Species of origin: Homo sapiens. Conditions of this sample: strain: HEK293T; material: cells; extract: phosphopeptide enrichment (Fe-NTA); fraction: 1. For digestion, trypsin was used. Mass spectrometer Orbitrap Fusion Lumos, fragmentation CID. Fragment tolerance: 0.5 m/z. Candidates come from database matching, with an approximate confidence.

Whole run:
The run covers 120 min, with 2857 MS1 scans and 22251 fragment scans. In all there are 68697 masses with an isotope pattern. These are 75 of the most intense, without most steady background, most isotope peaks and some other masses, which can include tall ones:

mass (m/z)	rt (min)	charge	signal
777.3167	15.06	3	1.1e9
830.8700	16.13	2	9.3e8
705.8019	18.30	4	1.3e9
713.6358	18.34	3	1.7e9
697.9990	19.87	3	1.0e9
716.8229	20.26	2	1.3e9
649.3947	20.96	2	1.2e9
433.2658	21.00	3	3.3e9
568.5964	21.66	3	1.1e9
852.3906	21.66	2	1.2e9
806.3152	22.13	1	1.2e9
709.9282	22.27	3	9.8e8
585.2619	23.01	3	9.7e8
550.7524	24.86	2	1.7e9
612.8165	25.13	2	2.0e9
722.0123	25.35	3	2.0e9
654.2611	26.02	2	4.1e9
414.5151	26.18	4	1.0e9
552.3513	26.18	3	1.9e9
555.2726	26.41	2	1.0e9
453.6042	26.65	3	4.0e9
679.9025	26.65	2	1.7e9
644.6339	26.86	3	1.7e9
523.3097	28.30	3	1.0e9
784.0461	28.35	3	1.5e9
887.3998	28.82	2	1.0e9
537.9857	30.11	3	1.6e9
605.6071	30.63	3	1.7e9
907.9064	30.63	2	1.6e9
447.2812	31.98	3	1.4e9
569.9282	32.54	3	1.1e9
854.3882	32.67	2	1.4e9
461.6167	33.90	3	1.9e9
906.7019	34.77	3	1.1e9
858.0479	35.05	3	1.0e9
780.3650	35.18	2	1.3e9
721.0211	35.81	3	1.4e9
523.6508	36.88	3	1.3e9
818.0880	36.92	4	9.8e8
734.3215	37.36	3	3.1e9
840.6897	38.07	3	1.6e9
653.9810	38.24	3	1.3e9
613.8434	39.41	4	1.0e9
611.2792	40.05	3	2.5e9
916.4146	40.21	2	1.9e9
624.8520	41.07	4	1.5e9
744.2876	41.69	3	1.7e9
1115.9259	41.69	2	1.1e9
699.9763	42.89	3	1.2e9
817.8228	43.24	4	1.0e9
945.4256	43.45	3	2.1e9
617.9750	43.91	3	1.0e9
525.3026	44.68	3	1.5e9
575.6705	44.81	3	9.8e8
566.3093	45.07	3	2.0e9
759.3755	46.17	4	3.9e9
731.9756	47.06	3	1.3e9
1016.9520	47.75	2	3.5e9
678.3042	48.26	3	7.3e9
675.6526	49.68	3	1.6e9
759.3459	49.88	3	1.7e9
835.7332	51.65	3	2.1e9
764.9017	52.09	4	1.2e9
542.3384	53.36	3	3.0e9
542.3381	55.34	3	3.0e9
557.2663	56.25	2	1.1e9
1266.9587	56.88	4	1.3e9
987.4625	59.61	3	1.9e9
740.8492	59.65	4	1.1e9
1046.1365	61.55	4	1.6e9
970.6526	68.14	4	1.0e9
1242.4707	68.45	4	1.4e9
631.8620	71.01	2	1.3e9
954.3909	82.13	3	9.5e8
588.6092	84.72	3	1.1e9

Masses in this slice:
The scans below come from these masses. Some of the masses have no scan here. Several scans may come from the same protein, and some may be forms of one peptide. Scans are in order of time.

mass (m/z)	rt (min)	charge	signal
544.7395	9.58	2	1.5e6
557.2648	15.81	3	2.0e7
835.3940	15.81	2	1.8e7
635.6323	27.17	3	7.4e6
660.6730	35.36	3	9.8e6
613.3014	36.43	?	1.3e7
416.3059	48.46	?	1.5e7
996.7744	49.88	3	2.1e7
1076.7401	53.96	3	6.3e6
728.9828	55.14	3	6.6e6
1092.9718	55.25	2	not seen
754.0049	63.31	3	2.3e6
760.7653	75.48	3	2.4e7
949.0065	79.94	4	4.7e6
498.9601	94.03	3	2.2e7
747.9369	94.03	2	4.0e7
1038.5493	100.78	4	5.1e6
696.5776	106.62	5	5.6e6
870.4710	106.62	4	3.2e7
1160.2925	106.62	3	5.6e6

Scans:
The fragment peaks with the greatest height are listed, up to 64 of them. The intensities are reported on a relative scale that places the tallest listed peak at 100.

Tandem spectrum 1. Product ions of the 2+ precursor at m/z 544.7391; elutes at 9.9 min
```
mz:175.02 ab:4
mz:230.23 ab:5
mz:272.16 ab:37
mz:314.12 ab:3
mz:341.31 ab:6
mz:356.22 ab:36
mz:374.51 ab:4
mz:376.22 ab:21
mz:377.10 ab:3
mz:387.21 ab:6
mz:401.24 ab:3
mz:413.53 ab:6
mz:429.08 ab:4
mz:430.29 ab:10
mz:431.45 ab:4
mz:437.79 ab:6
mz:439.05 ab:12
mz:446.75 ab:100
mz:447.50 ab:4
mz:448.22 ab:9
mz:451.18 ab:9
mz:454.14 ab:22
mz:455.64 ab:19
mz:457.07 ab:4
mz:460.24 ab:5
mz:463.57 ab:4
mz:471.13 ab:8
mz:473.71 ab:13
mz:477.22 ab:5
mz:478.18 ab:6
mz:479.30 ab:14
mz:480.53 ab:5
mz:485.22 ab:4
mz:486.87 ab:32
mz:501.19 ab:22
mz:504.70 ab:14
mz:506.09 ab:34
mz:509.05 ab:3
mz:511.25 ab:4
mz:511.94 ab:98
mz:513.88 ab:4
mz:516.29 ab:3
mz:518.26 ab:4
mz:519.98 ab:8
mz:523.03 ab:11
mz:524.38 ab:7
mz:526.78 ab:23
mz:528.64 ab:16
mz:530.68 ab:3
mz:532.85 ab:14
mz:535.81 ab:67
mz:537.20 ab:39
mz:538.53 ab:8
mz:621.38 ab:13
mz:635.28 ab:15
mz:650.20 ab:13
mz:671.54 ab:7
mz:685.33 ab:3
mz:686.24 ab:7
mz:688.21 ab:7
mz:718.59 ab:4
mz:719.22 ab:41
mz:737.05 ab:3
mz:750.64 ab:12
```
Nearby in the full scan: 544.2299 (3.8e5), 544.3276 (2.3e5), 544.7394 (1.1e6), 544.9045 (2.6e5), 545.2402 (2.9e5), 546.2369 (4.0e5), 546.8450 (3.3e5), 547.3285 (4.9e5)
Sequences that fit:
1. [TMT6plex]-GS[Phospho]PVS[Phospho]PR | firm
Protein: Mediator of DNA damage checkpoint protein 1 (MDC1, Q14676)
Annotated peaks: 535.81 parent-H2O++ | 719.22 b5-H3PO4 | 537.20 y5-H3PO4 | 272.16 y2 | 356.22 b2-H3PO4 | 454.14 b2 | 635.28 y5 | 650.20 b4 | 439.05 y3 | 175.02 y1

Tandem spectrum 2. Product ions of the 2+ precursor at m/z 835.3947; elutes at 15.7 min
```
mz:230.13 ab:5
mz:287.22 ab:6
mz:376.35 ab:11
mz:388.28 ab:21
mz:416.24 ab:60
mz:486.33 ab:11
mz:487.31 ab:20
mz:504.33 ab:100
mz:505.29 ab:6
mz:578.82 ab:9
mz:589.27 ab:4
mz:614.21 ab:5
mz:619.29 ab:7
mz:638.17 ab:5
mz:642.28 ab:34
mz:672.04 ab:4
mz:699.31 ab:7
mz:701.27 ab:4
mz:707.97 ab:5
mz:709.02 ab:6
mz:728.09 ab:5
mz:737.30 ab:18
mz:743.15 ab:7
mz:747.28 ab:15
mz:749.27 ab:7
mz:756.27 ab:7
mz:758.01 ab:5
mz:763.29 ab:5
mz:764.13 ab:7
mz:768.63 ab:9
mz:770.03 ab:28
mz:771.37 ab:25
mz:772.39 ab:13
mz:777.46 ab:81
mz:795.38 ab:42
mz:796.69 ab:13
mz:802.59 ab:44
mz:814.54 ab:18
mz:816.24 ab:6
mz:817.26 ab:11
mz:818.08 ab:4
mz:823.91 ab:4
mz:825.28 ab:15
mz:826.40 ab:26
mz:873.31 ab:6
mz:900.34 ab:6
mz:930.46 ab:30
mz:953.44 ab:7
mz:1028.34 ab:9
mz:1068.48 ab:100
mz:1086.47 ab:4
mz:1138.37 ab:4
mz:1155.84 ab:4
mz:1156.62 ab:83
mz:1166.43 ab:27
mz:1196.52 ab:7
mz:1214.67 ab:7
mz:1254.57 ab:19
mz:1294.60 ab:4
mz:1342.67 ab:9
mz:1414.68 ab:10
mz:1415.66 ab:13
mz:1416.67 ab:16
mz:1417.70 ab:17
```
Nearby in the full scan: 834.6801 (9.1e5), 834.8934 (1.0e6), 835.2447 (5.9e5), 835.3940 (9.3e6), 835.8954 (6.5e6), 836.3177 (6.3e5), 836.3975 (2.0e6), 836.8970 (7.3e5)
Sequences that fit:
1. [TMT6plex]-GEPEGGS[Phospho]QDQK[TMT6plex] | firm
Protein: Mediator of DNA damage checkpoint protein 1 (MDC1, Q14676)
Annotated peaks: 1068.48 b9-H3PO4 | 504.33 y2 | 1156.62 y9-H3PO4 | 416.24 b2 | 642.28 b4 | 930.46 y7-H3PO4 | 1166.43 b9 | 826.40 parent-H2O++ | 388.28 a2 | 487.31 y2-NH3 | 1254.57 y9 | 825.28 b7-H3PO4 | 747.28 y4 | 486.33 y2-H2O or y6++ | 376.35 y1 | 1028.34 y7 | 578.82 y9-H3PO4++ | 699.31 b5 | 1196.52 b10-H3PO4 | 619.29 y3 | 756.27 b6 | 287.22 b1 | 505.29 y2 iso1 | 873.31 y6-H3PO4 | 1138.37 a9 | 1294.60 b10

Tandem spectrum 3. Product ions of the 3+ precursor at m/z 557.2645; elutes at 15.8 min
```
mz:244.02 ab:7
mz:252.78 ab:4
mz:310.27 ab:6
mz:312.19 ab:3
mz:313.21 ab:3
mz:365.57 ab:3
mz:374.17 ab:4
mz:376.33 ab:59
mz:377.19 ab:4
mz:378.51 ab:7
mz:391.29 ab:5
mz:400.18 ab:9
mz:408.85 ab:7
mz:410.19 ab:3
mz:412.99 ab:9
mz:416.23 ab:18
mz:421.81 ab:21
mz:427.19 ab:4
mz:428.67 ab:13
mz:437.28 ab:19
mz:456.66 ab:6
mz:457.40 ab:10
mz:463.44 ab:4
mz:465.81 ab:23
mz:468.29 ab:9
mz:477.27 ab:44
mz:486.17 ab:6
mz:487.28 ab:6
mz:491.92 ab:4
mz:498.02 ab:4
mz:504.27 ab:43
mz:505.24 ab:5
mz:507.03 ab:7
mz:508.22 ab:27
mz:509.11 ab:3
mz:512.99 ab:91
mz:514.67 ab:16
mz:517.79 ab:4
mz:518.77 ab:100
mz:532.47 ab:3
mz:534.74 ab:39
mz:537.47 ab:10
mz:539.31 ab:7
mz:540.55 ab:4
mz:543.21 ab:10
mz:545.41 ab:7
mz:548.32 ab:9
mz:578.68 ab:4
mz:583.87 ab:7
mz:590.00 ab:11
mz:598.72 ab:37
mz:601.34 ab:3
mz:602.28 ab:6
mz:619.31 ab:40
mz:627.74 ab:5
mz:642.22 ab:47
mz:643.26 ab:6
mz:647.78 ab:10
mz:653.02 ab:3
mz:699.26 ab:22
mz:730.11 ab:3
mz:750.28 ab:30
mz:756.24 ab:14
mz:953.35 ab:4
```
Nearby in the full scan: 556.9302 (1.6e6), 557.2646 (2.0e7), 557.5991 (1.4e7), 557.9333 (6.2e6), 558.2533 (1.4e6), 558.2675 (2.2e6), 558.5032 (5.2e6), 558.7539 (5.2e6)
Same neutral mass as scan 2, in a different charge state and at about the same time. Recurring here: that scan's b2, b4, b5, b6, y1, y2 and y3.
Sequences that fit:
1. [TMT6plex]-GEPEGGS[Phospho]QDQK[TMT6plex] | firm
Protein: Mediator of DNA damage checkpoint protein 1 (MDC1, Q14676)
Annotated peaks: 512.99 b3 | 376.33 y1 | 642.22 b4 | 477.27 b8-H3PO4++ or y6-H2O++ | 504.27 y2 | 619.31 y3 | 534.74 b9-H3PO4++ | 598.72 b10-H3PO4++ | 465.81 y7-H3PO4++ | 699.26 b5 | 437.28 y6-H3PO4++ | 416.23 b2 | 514.67 y7++ | 756.24 b6 | 647.78 b10++ | 412.99 b7-H3PO4++ | 408.85 y5-H3PO4++ | 487.28 y2-NH3 | 602.28 y3-NH3 | 505.24 y2 iso1 | 627.74 y9++ | 578.68 y9-H3PO4++ | 377.19 y1 iso1 | 601.34 y3-H2O

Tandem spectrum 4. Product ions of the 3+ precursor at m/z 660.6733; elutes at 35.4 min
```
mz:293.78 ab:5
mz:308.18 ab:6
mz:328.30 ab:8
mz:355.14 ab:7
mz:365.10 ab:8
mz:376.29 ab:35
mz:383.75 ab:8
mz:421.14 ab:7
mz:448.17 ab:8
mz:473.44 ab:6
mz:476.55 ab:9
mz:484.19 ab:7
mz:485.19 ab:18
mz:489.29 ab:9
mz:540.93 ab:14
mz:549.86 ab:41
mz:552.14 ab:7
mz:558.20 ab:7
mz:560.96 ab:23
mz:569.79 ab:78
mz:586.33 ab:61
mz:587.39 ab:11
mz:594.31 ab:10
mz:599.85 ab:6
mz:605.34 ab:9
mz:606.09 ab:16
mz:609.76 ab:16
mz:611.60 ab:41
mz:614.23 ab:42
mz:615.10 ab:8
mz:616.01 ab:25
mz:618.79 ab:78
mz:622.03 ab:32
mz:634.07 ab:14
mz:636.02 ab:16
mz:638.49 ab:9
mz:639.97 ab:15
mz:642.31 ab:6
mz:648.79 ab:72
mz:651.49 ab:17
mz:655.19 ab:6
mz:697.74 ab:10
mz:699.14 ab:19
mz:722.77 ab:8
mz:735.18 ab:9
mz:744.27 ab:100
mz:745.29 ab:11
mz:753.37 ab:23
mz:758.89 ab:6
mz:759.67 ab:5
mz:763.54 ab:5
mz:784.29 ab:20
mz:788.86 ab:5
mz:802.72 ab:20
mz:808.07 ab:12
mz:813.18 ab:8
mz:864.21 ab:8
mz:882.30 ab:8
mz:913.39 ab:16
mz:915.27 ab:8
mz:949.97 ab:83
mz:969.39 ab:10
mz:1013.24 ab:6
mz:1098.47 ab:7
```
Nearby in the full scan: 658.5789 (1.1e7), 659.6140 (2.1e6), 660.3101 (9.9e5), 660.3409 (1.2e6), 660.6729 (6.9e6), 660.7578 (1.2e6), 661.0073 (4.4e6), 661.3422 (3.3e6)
Sequences that fit:
1. [TMT6plex]-GS[Phospho]SGFLRASGDM[Oxidation]LK[TMT6plex] | speculative
2. [TMT6plex]-GSS[Phospho]GFLRASGDM[Oxidation]LK[TMT6plex] | speculative
Protein: HEAT repeat-containing protein 5A (HEATR5A, Q86XA9), if the peptide is right
Annotated peaks (first sequence): 618.79 y9++ | 586.33 b9++ | 376.29 y1 or y4++ | 802.72 b13++ | 606.09 b10-H2O++ | 636.02 y3 | 540.93 b3 | 808.07 y5 | 489.29 y2 | 448.17 y6++

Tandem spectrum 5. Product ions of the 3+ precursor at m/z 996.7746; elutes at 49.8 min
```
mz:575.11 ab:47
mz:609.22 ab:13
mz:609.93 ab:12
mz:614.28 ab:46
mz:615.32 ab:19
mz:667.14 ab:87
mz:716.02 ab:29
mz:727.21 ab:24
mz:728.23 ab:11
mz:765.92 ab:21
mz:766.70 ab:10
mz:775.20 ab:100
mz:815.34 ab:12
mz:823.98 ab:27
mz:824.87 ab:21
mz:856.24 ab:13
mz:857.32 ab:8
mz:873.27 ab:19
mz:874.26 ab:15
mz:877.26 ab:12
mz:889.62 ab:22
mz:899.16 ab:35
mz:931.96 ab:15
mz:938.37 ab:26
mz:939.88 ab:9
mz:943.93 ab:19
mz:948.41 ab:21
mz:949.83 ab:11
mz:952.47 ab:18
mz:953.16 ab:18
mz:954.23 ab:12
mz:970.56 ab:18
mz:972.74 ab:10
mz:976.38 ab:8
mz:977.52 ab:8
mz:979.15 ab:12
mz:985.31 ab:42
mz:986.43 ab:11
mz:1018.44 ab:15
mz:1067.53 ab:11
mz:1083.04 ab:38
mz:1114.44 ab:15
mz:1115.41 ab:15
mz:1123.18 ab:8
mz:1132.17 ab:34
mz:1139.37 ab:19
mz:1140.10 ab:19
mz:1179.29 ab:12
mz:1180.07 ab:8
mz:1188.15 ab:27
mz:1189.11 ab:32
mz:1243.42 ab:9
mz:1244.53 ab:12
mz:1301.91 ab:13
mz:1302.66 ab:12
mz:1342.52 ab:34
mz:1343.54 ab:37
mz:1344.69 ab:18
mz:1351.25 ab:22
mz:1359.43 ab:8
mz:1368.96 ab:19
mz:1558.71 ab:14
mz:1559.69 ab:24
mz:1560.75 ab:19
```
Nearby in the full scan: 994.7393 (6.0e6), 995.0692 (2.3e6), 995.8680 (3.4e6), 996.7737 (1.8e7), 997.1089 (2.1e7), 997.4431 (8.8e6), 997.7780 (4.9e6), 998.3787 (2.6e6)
Sequences that fit:
1. [TMT6plex]-SQTTTERDS[Phospho]DTDVEEEELPVENR | fair
2. [TMT6plex]-S[Phospho]QTTTERDSDTDVEEEELPVENR | speculative
Protein: Mediator of DNA damage checkpoint protein 1 (MDC1, Q14676)
Annotated peaks (first sequence): 667.14 b10-H3PO4++ | 575.11 b8++ | 614.28 y5 | 985.31 y8 | 1342.52 y11 | 716.02 b10++ | 823.98 b12++ | 1188.15 b18++ | 727.21 y6 | 615.32 y5 iso1 | 873.27 b13++ | 1114.44 y9 | 1558.71 y13 | 856.24 y7 | 609.22 b9-H3PO4++ | 877.26 b6 | 728.23 y6 iso1 | 986.43 y8 iso1 | 1243.42 y10 | 857.32 y7 iso1 | 1123.18 b17-NH3++

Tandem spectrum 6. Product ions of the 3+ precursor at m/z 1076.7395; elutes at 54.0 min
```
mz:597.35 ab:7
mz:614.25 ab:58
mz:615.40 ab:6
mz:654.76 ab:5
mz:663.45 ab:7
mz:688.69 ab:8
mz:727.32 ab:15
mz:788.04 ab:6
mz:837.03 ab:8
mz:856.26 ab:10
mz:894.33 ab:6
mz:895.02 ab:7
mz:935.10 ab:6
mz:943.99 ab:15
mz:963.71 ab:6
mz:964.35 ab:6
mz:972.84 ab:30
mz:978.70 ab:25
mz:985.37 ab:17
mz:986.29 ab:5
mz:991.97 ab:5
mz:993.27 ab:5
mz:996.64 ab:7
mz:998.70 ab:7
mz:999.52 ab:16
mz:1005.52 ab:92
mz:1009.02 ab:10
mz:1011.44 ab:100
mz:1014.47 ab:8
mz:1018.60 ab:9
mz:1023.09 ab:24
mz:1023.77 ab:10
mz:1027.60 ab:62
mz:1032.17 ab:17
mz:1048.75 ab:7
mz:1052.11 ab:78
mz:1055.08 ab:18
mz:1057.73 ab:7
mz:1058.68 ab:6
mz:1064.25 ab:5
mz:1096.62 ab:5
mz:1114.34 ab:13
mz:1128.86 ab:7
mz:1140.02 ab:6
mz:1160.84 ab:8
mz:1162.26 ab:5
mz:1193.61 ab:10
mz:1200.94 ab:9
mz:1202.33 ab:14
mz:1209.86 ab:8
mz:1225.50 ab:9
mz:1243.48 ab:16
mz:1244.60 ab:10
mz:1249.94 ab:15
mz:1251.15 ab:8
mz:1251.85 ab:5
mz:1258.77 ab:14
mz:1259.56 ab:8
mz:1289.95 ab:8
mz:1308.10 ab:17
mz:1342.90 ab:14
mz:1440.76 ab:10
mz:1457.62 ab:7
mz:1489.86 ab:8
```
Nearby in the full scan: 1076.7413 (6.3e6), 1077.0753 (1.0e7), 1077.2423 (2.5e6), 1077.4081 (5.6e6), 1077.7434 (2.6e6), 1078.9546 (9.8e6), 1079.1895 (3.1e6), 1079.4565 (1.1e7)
Sequences that fit:
1. [TMT6plex]-S[Phospho]QT[Phospho]TTERDS[Phospho]DT[Phospho]DVEEEELPVENR | speculative
2. [TMT6plex]-S[Phospho]QTT[Phospho]TERDS[Phospho]DT[Phospho]DVEEEELPVENR | speculative
3. [TMT6plex]-S[Phospho]QTT[Phospho]T[Phospho]ERDSDT[Phospho]DVEEEELPVENR | speculative
4. [TMT6plex]-S[Phospho]QTT[Phospho]T[Phospho]ERDS[Phospho]DTDVEEEELPVENR | speculative
Protein: Mediator of DNA damage checkpoint protein 1 (MDC1, Q14676), if the peptide is right
Annotated peaks (first sequence): 614.25 y5 | 1308.10 b18++ | 985.37 y8 | 1243.48 y10 | 943.99 b12++ | 727.32 y6 | 1202.33 b17-H3PO4++ or y19-H2O++ | 1258.77 b18-H3PO4++ | 1114.34 y9 | 1009.02 b14-H3PO4++ | 1244.60 y10 iso1 | 856.26 y7 | 1018.60 y16++ | 1225.50 y10-H2O | 1160.84 y18++ | 895.02 b12-H3PO4++ | 1457.62 y12 | 1057.73 b14++ | 615.40 y5 iso1 | 986.29 y8 iso1 | 654.76 b8++ | 993.27 b13++

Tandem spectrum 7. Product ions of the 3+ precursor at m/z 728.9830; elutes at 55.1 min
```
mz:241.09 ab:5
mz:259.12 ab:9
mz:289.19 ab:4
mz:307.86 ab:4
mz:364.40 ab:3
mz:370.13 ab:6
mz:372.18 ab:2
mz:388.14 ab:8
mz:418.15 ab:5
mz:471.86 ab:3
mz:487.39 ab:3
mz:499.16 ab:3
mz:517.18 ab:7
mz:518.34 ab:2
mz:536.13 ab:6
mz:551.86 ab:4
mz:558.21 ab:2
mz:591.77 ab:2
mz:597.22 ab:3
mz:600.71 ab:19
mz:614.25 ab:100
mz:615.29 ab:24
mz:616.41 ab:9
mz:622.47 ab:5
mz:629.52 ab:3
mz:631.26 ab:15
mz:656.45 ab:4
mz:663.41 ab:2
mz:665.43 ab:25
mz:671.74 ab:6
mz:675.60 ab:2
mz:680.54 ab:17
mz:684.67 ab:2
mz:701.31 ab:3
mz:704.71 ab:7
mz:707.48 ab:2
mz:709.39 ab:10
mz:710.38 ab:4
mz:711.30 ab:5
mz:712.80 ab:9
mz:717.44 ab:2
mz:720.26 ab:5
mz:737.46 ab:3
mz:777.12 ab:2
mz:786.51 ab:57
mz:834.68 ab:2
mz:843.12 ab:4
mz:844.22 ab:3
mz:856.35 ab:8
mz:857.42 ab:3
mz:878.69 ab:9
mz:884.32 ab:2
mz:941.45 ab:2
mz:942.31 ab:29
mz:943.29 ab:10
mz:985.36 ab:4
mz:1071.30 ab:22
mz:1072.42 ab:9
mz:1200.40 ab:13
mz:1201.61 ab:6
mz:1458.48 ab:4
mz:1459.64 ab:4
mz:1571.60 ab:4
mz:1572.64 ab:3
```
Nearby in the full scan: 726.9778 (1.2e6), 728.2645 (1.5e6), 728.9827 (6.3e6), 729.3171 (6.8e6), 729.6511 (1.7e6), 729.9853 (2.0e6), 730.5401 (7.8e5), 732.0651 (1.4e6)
Sequences that fit:
1. [TMT6plex]-DS[Phospho]DTDVEEEELPVENR | fair
2. [TMT6plex]-DSDT[Phospho]DVEEEELPVENR | speculative
Protein: Mediator of DNA damage checkpoint protein 1 (MDC1, Q14676)
Annotated peaks (first sequence): 614.25 y5 | 786.51 b11++ | 942.31 b6 | 665.43 b9++ | 615.29 y5 iso1 | 1071.30 b7 | 600.71 b8++ | 680.54 b10-H3PO4++ | 1200.40 b8 | 709.39 y6-H2O | 943.29 b6 iso1 | 1072.42 b7 iso1 | 259.12 y4++ | 856.35 y7 | 517.18 y4 | 671.74 y11++ | 622.47 y10++ | 418.15 y3 | 720.26 y12-H2O++ | 551.86 b8-H3PO4++ | 1458.48 b10 | 843.12 b5 | 1571.60 b11 | 289.19 y2 | 1459.64 b10 iso1 | 985.36 y8 | 857.42 y7 iso1 | 1572.64 b11 iso1 | 597.22 y5-NH3 | 499.16 y4-H2O | 737.46 b11-H3PO4++ | 884.32 b13++ | 558.21 y9++ | 591.77 b8-H2O++ | 518.34 y4 iso1

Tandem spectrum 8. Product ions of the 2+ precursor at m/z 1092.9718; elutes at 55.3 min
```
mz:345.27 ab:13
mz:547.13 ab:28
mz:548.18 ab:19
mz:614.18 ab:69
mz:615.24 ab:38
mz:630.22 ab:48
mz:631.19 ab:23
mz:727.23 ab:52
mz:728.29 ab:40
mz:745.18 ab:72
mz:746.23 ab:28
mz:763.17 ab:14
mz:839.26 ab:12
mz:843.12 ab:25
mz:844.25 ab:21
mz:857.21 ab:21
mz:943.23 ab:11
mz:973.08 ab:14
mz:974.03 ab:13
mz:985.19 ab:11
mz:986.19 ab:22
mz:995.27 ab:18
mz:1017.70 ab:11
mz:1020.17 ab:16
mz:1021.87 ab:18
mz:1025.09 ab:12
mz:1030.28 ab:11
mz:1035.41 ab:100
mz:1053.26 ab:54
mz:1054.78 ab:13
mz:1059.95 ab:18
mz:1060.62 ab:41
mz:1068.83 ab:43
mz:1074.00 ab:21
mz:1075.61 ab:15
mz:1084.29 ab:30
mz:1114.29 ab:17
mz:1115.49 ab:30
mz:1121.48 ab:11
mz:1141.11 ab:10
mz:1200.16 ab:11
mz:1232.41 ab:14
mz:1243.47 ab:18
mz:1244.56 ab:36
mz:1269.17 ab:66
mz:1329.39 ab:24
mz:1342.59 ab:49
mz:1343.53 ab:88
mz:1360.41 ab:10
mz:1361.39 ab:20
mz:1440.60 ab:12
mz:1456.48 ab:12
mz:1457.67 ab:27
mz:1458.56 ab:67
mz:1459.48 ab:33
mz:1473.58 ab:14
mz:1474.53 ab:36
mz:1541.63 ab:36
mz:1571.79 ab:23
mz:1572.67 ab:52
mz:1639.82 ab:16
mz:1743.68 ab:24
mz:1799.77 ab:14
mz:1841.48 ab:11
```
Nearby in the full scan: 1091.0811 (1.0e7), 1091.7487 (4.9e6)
Sequences that fit:
1. [TMT6plex]-DSDT[Phospho]DVEEEELPVENR | fair
2. [TMT6plex]-DS[Phospho]DTDVEEEELPVENR | speculative
Protein: Mediator of DNA damage checkpoint protein 1 (MDC1, Q14676)
Annotated peaks (first sequence): 745.18 b5-H3PO4 | 614.18 y5 | 1458.56 b10 | 1053.26 b7-H2O | 727.23 y6 | 1342.59 y11 | 630.22 b4-H3PO4 | 1459.48 b10 iso1 | 547.13 b3 | 746.23 b5-H3PO4 iso1 | 1457.67 y12 | 843.12 b5 | 1329.39 b9 | 1571.79 b11 | 631.19 b4-H3PO4 iso1 | 1243.47 y10 | 1114.29 y9 | 1473.58 b11-H3PO4 | 345.27 b1 | 839.26 y7-NH3 | 1440.60 y12-NH3 or b10-H2O | 1200.16 b8 | 985.19 y8 | 1360.41 b10-H3PO4

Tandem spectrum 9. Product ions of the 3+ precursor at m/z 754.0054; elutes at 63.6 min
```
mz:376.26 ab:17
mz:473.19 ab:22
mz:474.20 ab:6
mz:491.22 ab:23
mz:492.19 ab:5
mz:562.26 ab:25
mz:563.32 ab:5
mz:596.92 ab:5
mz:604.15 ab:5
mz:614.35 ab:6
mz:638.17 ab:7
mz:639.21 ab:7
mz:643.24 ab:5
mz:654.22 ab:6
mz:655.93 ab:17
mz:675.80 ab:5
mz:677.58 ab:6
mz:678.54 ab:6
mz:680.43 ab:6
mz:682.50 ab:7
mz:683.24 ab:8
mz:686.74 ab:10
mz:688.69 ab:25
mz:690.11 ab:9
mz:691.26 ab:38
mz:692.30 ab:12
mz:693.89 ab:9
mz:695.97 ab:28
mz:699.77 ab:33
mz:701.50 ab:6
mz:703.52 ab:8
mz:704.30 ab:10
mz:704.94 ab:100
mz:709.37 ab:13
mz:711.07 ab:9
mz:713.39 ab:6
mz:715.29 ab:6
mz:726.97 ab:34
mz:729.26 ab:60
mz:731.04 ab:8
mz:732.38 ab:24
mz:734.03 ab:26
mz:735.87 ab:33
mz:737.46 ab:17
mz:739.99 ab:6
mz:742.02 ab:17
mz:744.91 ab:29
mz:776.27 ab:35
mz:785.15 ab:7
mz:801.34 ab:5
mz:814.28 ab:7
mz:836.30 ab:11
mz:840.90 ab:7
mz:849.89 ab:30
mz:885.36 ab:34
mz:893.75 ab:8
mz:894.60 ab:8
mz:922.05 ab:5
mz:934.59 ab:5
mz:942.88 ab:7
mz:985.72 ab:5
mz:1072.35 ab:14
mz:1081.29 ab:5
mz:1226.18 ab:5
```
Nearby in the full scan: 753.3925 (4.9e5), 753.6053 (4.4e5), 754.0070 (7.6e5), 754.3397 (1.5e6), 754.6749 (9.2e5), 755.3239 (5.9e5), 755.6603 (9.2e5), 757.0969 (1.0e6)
Sequences that fit:
1. [TMT6plex]-DQPPFGDS[Phospho]DDSVEADK[TMT6plex] | good
Protein: Mediator of DNA damage checkpoint protein 1 (MDC1, Q14676)
Annotated peaks: 691.26 y4 | 776.27 b12-H2O++ | 726.97 b11-H2O++ | 885.36 b14++ | 735.87 b11++ | 849.89 b13++ | 562.26 y3 | 491.22 y2 | 473.19 b2 | 376.26 y1 | 836.30 b14-H3PO4++ | 683.24 b10-H2O++ | 785.15 b12++ | 840.90 b13-H2O++ | 814.28 b5 | 942.88 b15++ | 563.32 y3 iso1 | 643.24 b10-H3PO4++ | 492.19 y2 iso1

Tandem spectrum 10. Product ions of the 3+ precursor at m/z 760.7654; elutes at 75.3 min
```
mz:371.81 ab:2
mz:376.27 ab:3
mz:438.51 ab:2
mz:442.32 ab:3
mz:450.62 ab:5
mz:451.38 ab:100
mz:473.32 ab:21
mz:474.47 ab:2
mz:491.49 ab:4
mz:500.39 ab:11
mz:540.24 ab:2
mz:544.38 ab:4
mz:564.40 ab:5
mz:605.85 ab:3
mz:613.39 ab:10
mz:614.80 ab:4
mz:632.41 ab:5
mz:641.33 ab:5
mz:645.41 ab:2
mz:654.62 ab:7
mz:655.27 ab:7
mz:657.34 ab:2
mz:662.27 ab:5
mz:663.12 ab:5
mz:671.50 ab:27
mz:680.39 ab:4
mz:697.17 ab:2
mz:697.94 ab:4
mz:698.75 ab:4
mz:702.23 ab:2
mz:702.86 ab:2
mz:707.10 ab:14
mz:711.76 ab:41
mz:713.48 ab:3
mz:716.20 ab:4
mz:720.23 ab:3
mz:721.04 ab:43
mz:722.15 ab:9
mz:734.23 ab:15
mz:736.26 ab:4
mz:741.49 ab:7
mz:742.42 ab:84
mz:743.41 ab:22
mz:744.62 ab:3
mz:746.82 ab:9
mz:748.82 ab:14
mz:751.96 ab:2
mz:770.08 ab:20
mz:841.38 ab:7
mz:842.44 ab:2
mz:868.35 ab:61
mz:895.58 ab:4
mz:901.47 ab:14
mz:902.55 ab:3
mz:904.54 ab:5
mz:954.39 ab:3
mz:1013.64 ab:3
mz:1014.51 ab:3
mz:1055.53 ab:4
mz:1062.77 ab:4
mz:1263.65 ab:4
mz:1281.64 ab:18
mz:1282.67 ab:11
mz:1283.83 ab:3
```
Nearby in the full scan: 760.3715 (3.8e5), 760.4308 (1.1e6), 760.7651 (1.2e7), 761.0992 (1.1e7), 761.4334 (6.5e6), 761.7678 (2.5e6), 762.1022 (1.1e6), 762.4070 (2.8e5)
Sequences that fit:
1. [TMT6plex]-SSGK[TMT6plex]T[Phospho]PETLVPTAPK[TMT6plex] | fair
2. [TMT6plex]-S[Phospho]SGK[TMT6plex]TPETLVPTAPK[TMT6plex] | speculative
3. [TMT6plex]-SS[Phospho]GK[TMT6plex]TPETLVPTAPK[TMT6plex] | speculative
Protein: Mediator of DNA damage checkpoint protein 1 (MDC1, Q14676)
Annotated peaks (first sequence): 451.38 b5-H3PO4++ | 742.42 y5 | 711.76 b9-H2O++ or b9-NH3++ | 671.50 b9-H3PO4++ | 743.41 y5 iso1 | 473.32 y2 | 770.08 b10++ | 1281.64 y10 | 901.47 b5-H3PO4 or y12-H2O++ | 1282.67 y10 iso1 | 500.39 b5++ | 613.39 b7++ | 841.38 y6 | 564.40 b7-H3PO4++ | 641.33 y10++ | 544.38 y3 | 614.80 b8-H3PO4++ | 1055.53 y8 | 842.44 y6 iso1 | 474.47 y2 iso1 | 645.41 y4

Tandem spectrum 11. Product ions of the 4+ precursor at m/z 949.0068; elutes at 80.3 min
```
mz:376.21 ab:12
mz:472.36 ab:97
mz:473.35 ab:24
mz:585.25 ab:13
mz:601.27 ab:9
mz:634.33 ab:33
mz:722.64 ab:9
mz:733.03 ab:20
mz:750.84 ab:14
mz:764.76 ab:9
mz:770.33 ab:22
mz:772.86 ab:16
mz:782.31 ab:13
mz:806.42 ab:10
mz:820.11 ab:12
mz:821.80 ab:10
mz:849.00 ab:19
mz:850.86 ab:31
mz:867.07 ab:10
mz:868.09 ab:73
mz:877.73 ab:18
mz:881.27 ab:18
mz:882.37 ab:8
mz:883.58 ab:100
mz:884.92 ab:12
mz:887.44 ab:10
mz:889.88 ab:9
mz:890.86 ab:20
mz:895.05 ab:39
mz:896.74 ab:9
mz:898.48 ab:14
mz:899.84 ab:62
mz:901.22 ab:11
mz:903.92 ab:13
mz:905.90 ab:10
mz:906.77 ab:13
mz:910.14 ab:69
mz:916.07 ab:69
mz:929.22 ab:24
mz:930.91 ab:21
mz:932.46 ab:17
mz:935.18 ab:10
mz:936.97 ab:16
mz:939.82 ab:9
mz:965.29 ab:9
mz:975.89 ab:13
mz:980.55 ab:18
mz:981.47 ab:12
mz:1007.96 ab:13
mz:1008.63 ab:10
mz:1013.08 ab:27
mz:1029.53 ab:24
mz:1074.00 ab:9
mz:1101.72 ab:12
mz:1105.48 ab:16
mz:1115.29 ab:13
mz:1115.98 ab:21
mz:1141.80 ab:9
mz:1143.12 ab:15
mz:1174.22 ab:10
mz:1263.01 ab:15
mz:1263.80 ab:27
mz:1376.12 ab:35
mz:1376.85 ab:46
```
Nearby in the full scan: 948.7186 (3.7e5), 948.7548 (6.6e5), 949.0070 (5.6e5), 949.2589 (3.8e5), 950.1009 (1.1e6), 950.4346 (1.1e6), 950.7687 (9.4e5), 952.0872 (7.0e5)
Sequences that fit:
1. [TMT6plex]-SSVK[TMT6plex]T[Phospho]PEPVVPTAPEPHPTTSTDQPVTPK[TMT6plex] via the M+1 peak | fair
2. [TMT6plex]-SS[Phospho]VK[TMT6plex]TPEPVVPTAPEPHPTTSTDQPVTPK[TMT6plex] via the M+1 peak | speculative
3. [TMT6plex]-S[Phospho]SVK[TMT6plex]TPEPVVPTAPEPHPTTSTDQPVTPK[TMT6plex] via the M+1 peak | speculative
Protein: Mediator of DNA damage checkpoint protein 1 (MDC1, Q14676)
Annotated peaks (first sequence): 472.36 b5-H3PO4++ | 868.09 y14++ | 916.07 b14-H3PO4++ | 1376.12 y24++ | 634.33 b7++ or b8-H3PO4++ | 1029.53 b15++ or b16-H3PO4++ | 770.33 y5 | 1115.98 y19++ | 881.27 b12++ | 980.55 b15-H3PO4++ | 932.46 y15++ | 898.48 y6 | 376.21 y1 or a2 | 965.29 b14++

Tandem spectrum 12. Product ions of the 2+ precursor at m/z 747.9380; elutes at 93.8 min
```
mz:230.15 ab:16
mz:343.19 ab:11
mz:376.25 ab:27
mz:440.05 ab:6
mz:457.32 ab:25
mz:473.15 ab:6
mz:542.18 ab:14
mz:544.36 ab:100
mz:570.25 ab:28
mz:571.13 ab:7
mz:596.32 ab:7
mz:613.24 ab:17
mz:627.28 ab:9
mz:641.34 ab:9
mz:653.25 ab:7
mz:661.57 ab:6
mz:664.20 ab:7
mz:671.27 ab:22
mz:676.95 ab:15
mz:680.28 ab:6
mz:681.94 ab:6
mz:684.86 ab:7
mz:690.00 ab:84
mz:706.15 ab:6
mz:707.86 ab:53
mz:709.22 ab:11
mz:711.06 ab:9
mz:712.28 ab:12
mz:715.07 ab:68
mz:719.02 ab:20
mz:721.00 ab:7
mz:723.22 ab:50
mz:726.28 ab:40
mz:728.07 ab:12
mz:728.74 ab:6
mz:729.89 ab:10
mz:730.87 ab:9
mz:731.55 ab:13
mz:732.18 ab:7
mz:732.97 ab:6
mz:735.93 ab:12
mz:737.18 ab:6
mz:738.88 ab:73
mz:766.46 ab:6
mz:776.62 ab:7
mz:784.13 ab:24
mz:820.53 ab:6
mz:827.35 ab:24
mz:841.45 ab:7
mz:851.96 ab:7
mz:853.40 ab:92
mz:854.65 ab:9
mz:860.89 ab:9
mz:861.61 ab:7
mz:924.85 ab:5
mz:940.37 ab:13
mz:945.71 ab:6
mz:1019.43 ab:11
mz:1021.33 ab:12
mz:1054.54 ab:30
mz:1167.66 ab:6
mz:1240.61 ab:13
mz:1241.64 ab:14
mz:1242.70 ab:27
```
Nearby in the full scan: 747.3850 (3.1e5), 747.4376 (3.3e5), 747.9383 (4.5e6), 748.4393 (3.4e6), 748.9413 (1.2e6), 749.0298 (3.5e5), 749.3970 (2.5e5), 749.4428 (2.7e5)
Sequences that fit:
1. [TMT6plex]-LNLTLS[Phospho]PAK[TMT6plex] | firm
Protein: CASP8-associated protein 2 (CASP8AP2, Q9UKL3)
Annotated peaks: 544.36 y3 | 853.40 b6-H3PO4 | 738.88 parent-H2O++ | 726.28 y5-H3PO4 | 1054.54 y8-H3PO4 | 570.25 b3 | 376.25 y1 | 457.32 b2 | 827.35 y6-H3PO4 | 671.27 b4 | 613.24 y4-H3PO4 | 542.18 a3 | 940.37 y7-H3PO4 | 343.19 b1 | 711.06 y4 | 653.25 b4-H2O | 571.13 b3 iso1 | 440.05 b2-NH3 | 766.46 b5-H2O

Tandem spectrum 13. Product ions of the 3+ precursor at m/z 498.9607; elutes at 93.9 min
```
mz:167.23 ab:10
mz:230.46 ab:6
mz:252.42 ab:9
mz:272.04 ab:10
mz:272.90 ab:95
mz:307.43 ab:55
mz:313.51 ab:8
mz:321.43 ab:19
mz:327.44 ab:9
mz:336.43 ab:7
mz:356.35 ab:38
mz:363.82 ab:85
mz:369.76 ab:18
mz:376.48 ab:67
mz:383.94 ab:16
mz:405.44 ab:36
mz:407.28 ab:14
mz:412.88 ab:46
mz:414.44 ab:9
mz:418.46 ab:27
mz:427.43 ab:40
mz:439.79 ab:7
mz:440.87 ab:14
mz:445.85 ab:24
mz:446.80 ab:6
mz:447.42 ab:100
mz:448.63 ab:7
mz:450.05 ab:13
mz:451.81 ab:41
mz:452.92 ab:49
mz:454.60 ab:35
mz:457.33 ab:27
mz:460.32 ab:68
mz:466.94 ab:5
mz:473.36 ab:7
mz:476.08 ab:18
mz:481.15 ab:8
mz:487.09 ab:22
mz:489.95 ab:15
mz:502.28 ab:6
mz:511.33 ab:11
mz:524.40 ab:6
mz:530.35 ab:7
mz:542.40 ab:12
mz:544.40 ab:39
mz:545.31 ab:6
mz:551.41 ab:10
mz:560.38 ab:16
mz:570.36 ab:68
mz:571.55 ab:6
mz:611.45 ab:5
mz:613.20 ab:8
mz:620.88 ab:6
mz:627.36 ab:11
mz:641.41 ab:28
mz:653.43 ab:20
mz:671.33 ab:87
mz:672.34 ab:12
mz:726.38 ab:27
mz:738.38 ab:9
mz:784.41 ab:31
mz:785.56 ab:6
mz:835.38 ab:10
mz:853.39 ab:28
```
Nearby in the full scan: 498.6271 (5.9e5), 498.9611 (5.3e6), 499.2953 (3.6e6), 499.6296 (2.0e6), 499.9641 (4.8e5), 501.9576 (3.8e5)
The same neutral mass as scan 12, in a different charge state and at about the same time. Shared peaks include that scan's b2, b3, b4, y1 and y3.
Sequences that fit:
1. [TMT6plex]-LNLTLS[Phospho]PAK[TMT6plex] | firm
Protein: CASP8-associated protein 2 (CASP8AP2, Q9UKL3)
Annotated peaks: 447.42 y2 | 272.90 y3++ | 671.33 b4 | 363.82 y5-H3PO4++ | 570.36 b3 | 376.48 y1 | 307.43 y4-H3PO4++ | 412.88 y5++ | 427.43 b6-H3PO4++ | 544.40 y3 | 356.35 y4++ | 784.41 b5 | 457.33 b2 | 653.43 b4-H2O | 476.08 b7-H3PO4++ or b6++ | 560.38 b8++ | 383.94 b5-H2O++ | 672.34 b4 iso1 | 542.40 a3 | 551.41 b8-H2O++ | 414.44 y6-H3PO4++ | 327.44 b4-H2O++ | 336.43 b4++ | 571.55 b3 iso1 | 785.56 b5 iso1 | 545.31 y3 iso1

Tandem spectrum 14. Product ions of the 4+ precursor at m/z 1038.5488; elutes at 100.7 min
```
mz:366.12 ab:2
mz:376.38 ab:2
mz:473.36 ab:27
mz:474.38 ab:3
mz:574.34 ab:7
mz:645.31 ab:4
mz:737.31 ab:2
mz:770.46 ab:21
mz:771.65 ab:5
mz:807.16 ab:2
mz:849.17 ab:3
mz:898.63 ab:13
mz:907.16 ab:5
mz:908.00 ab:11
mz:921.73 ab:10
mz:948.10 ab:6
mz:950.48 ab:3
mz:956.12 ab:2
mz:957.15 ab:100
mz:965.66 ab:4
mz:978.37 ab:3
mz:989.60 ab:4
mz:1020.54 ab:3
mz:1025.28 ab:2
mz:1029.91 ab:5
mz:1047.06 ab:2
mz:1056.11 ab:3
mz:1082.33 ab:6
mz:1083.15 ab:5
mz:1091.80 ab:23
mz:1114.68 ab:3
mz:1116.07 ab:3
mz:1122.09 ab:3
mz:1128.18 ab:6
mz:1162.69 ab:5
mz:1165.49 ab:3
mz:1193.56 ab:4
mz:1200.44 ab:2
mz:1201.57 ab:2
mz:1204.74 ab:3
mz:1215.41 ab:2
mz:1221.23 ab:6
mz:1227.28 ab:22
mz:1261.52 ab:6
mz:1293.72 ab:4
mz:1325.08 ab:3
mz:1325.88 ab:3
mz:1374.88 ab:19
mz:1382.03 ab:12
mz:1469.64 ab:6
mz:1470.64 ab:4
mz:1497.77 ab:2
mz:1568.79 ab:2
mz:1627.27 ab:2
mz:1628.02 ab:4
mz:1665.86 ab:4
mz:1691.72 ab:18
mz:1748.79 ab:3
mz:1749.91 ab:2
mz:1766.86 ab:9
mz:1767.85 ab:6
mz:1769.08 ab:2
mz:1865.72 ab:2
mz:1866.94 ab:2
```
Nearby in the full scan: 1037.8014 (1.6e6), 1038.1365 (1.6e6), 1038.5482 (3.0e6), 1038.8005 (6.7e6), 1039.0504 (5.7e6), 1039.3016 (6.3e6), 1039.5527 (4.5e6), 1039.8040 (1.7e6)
Sequences that fit:
1. [TMT6plex]-TNMSSVK[TMT6plex]T[Phospho]PETVVPTAPELQISTSTDQPVTPK[TMT6plex] | tentative
2. [TMT6plex]-TNMS[Phospho]SVK[TMT6plex]TPETVVPTAPELQISTSTDQPVTPK[TMT6plex] | speculative
3. [TMT6plex]-TNMSS[Phospho]VK[TMT6plex]TPETVVPTAPELQISTSTDQPVTPK[TMT6plex] | speculative
4. [TMT6plex]-TNMSSVK[TMT6plex]TPET[Phospho]VVPTAPELQISTSTDQPVTPK[TMT6plex] | speculative
Protein: Mediator of DNA damage checkpoint protein 1 (MDC1, Q14676)
Annotated peaks (first sequence): 957.15 b13++ | 473.36 y2 | 1091.80 b16++ | 770.46 y5 | 1691.72 b27++ | 898.63 y6 | 1382.03 b21++ | 574.34 y3 | 771.65 y5 iso1 | 474.38 y2 iso1 | 1114.68 y8 | 1204.74 b18++ | 1056.11 b15++ | 376.38 y1 | 1627.27 b26++

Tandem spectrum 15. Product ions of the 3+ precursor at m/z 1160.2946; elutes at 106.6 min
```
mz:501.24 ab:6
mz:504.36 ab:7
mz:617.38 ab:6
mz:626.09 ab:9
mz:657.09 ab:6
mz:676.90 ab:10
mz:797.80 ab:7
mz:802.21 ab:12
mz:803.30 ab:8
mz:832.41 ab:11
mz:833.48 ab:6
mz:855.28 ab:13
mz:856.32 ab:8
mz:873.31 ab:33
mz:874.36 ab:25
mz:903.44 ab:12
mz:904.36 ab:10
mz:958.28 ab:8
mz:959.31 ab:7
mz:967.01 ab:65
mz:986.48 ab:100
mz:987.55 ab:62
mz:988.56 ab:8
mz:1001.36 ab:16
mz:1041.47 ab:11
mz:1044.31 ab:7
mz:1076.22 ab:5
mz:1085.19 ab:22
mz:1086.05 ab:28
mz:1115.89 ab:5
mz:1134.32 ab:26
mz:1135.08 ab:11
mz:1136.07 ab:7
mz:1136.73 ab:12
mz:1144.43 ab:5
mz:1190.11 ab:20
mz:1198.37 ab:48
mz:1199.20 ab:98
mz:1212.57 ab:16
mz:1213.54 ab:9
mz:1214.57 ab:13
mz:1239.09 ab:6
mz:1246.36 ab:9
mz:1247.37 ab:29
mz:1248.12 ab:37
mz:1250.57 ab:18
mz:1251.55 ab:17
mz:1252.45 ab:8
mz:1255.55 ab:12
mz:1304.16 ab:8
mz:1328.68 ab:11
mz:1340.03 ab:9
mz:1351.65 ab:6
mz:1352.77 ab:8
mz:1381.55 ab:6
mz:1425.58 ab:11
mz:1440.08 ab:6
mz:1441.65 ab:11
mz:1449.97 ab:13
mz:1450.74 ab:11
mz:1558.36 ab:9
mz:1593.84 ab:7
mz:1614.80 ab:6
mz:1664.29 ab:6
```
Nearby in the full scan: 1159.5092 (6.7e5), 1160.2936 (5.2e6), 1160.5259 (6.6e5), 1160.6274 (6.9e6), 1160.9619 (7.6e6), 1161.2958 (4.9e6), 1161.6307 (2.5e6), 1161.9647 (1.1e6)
Sequences that fit:
1. [TMT6plex]-AAESLTAIPEPAS[Phospho]PQLLETPIHASQIQK[TMT6plex] | firm
Protein: Mediator of DNA damage checkpoint protein 1 (MDC1, Q14676)
Annotated peaks: 986.48 b8 | 967.01 y15++ | 987.55 b8 iso1 | 1198.37 y19++ | 873.31 b7 | 1247.37 y20++ | 1086.05 y17++ | 1134.32 y18++ | 1250.57 y9 | 1251.55 y9 iso1 | 1212.57 b10 | 855.28 b7-H2O | 903.44 y6 | 802.21 b6 | 832.41 y5 | 1041.47 y16-NH3++ or y16-H2O++ | 1213.54 b10 iso1 | 1304.16 y21++ | 856.32 b7-H2O iso1 | 803.30 b6 iso1 | 797.80 y12++ | 504.36 y2 | 1593.84 y12 | 617.38 y3 | 1351.65 y10 | 833.48 y5 iso1 | 501.24 b3

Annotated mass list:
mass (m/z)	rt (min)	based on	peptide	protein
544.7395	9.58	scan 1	[TMT6plex]-GS[Phospho]PVS[Phospho]PR	MDC1
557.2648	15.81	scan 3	[TMT6plex]-GEPEGGS[Phospho]QDQK[TMT6plex]	MDC1
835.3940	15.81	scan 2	[TMT6plex]-GEPEGGS[Phospho]QDQK[TMT6plex]	MDC1
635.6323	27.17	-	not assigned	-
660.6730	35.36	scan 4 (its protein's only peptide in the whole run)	[TMT6plex]-GS[Phospho]SGFLRASGDM[Oxidation]LK[TMT6plex] (only a guess)	HEATR5A, if the peptide is right (rests on one peptide)
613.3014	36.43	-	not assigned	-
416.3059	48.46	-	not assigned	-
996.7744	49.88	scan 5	[TMT6plex]-SQTTTERDS[Phospho]DTDVEEEELPVENR (site uncertain)	MDC1
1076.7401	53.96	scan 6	[TMT6plex]-S[Phospho]QT[Phospho]TTERDS[Phospho]DT[Phospho]DVEEEELPVENR (only a guess)	MDC1, if the peptide is right
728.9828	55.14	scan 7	[TMT6plex]-DS[Phospho]DTDVEEEELPVENR (site uncertain)	MDC1
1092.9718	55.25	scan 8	[TMT6plex]-DSDT[Phospho]DVEEEELPVENR (site uncertain)	MDC1
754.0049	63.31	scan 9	[TMT6plex]-DQPPFGDS[Phospho]DDSVEADK[TMT6plex]	MDC1
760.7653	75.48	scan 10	[TMT6plex]-SSGK[TMT6plex]T[Phospho]PETLVPTAPK[TMT6plex] (site uncertain)	MDC1
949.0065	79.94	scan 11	[TMT6plex]-SSVK[TMT6plex]T[Phospho]PEPVVPTAPEPHPTTSTDQPVTPK[TMT6plex] via the M+1 peak (site uncertain)	MDC1
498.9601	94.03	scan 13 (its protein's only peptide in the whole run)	[TMT6plex]-LNLTLS[Phospho]PAK[TMT6plex]	CASP8AP2 (rests on one peptide)
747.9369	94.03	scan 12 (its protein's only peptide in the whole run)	[TMT6plex]-LNLTLS[Phospho]PAK[TMT6plex]	CASP8AP2 (rests on one peptide)
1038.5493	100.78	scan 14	[TMT6plex]-TNMSSVK[TMT6plex]T[Phospho]PETVVPTAPELQISTSTDQPVTPK[TMT6plex] (site uncertain)	MDC1
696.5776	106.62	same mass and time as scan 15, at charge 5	[TMT6plex]-AAESLTAIPEPAS[Phospho]PQLLETPIHASQIQK[TMT6plex]	MDC1
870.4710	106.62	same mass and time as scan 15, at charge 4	[TMT6plex]-AAESLTAIPEPAS[Phospho]PQLLETPIHASQIQK[TMT6plex]	MDC1
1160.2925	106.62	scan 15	[TMT6plex]-AAESLTAIPEPAS[Phospho]PQLLETPIHASQIQK[TMT6plex]	MDC1

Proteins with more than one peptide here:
- Scans 1, 2, 3, 5, 7, 8, 9, 10, 11, 14 and 15: 9 peptides of Mediator of DNA damage checkpoint protein 1 (MDC1, Q14676). These scans cover residues 445-467, 488-503, 949-959, 994-1000, 1314-1345, 1399-1413, 1604-1632 and 1763-1790 of its 2089 residues. Scan 6 may belong here too.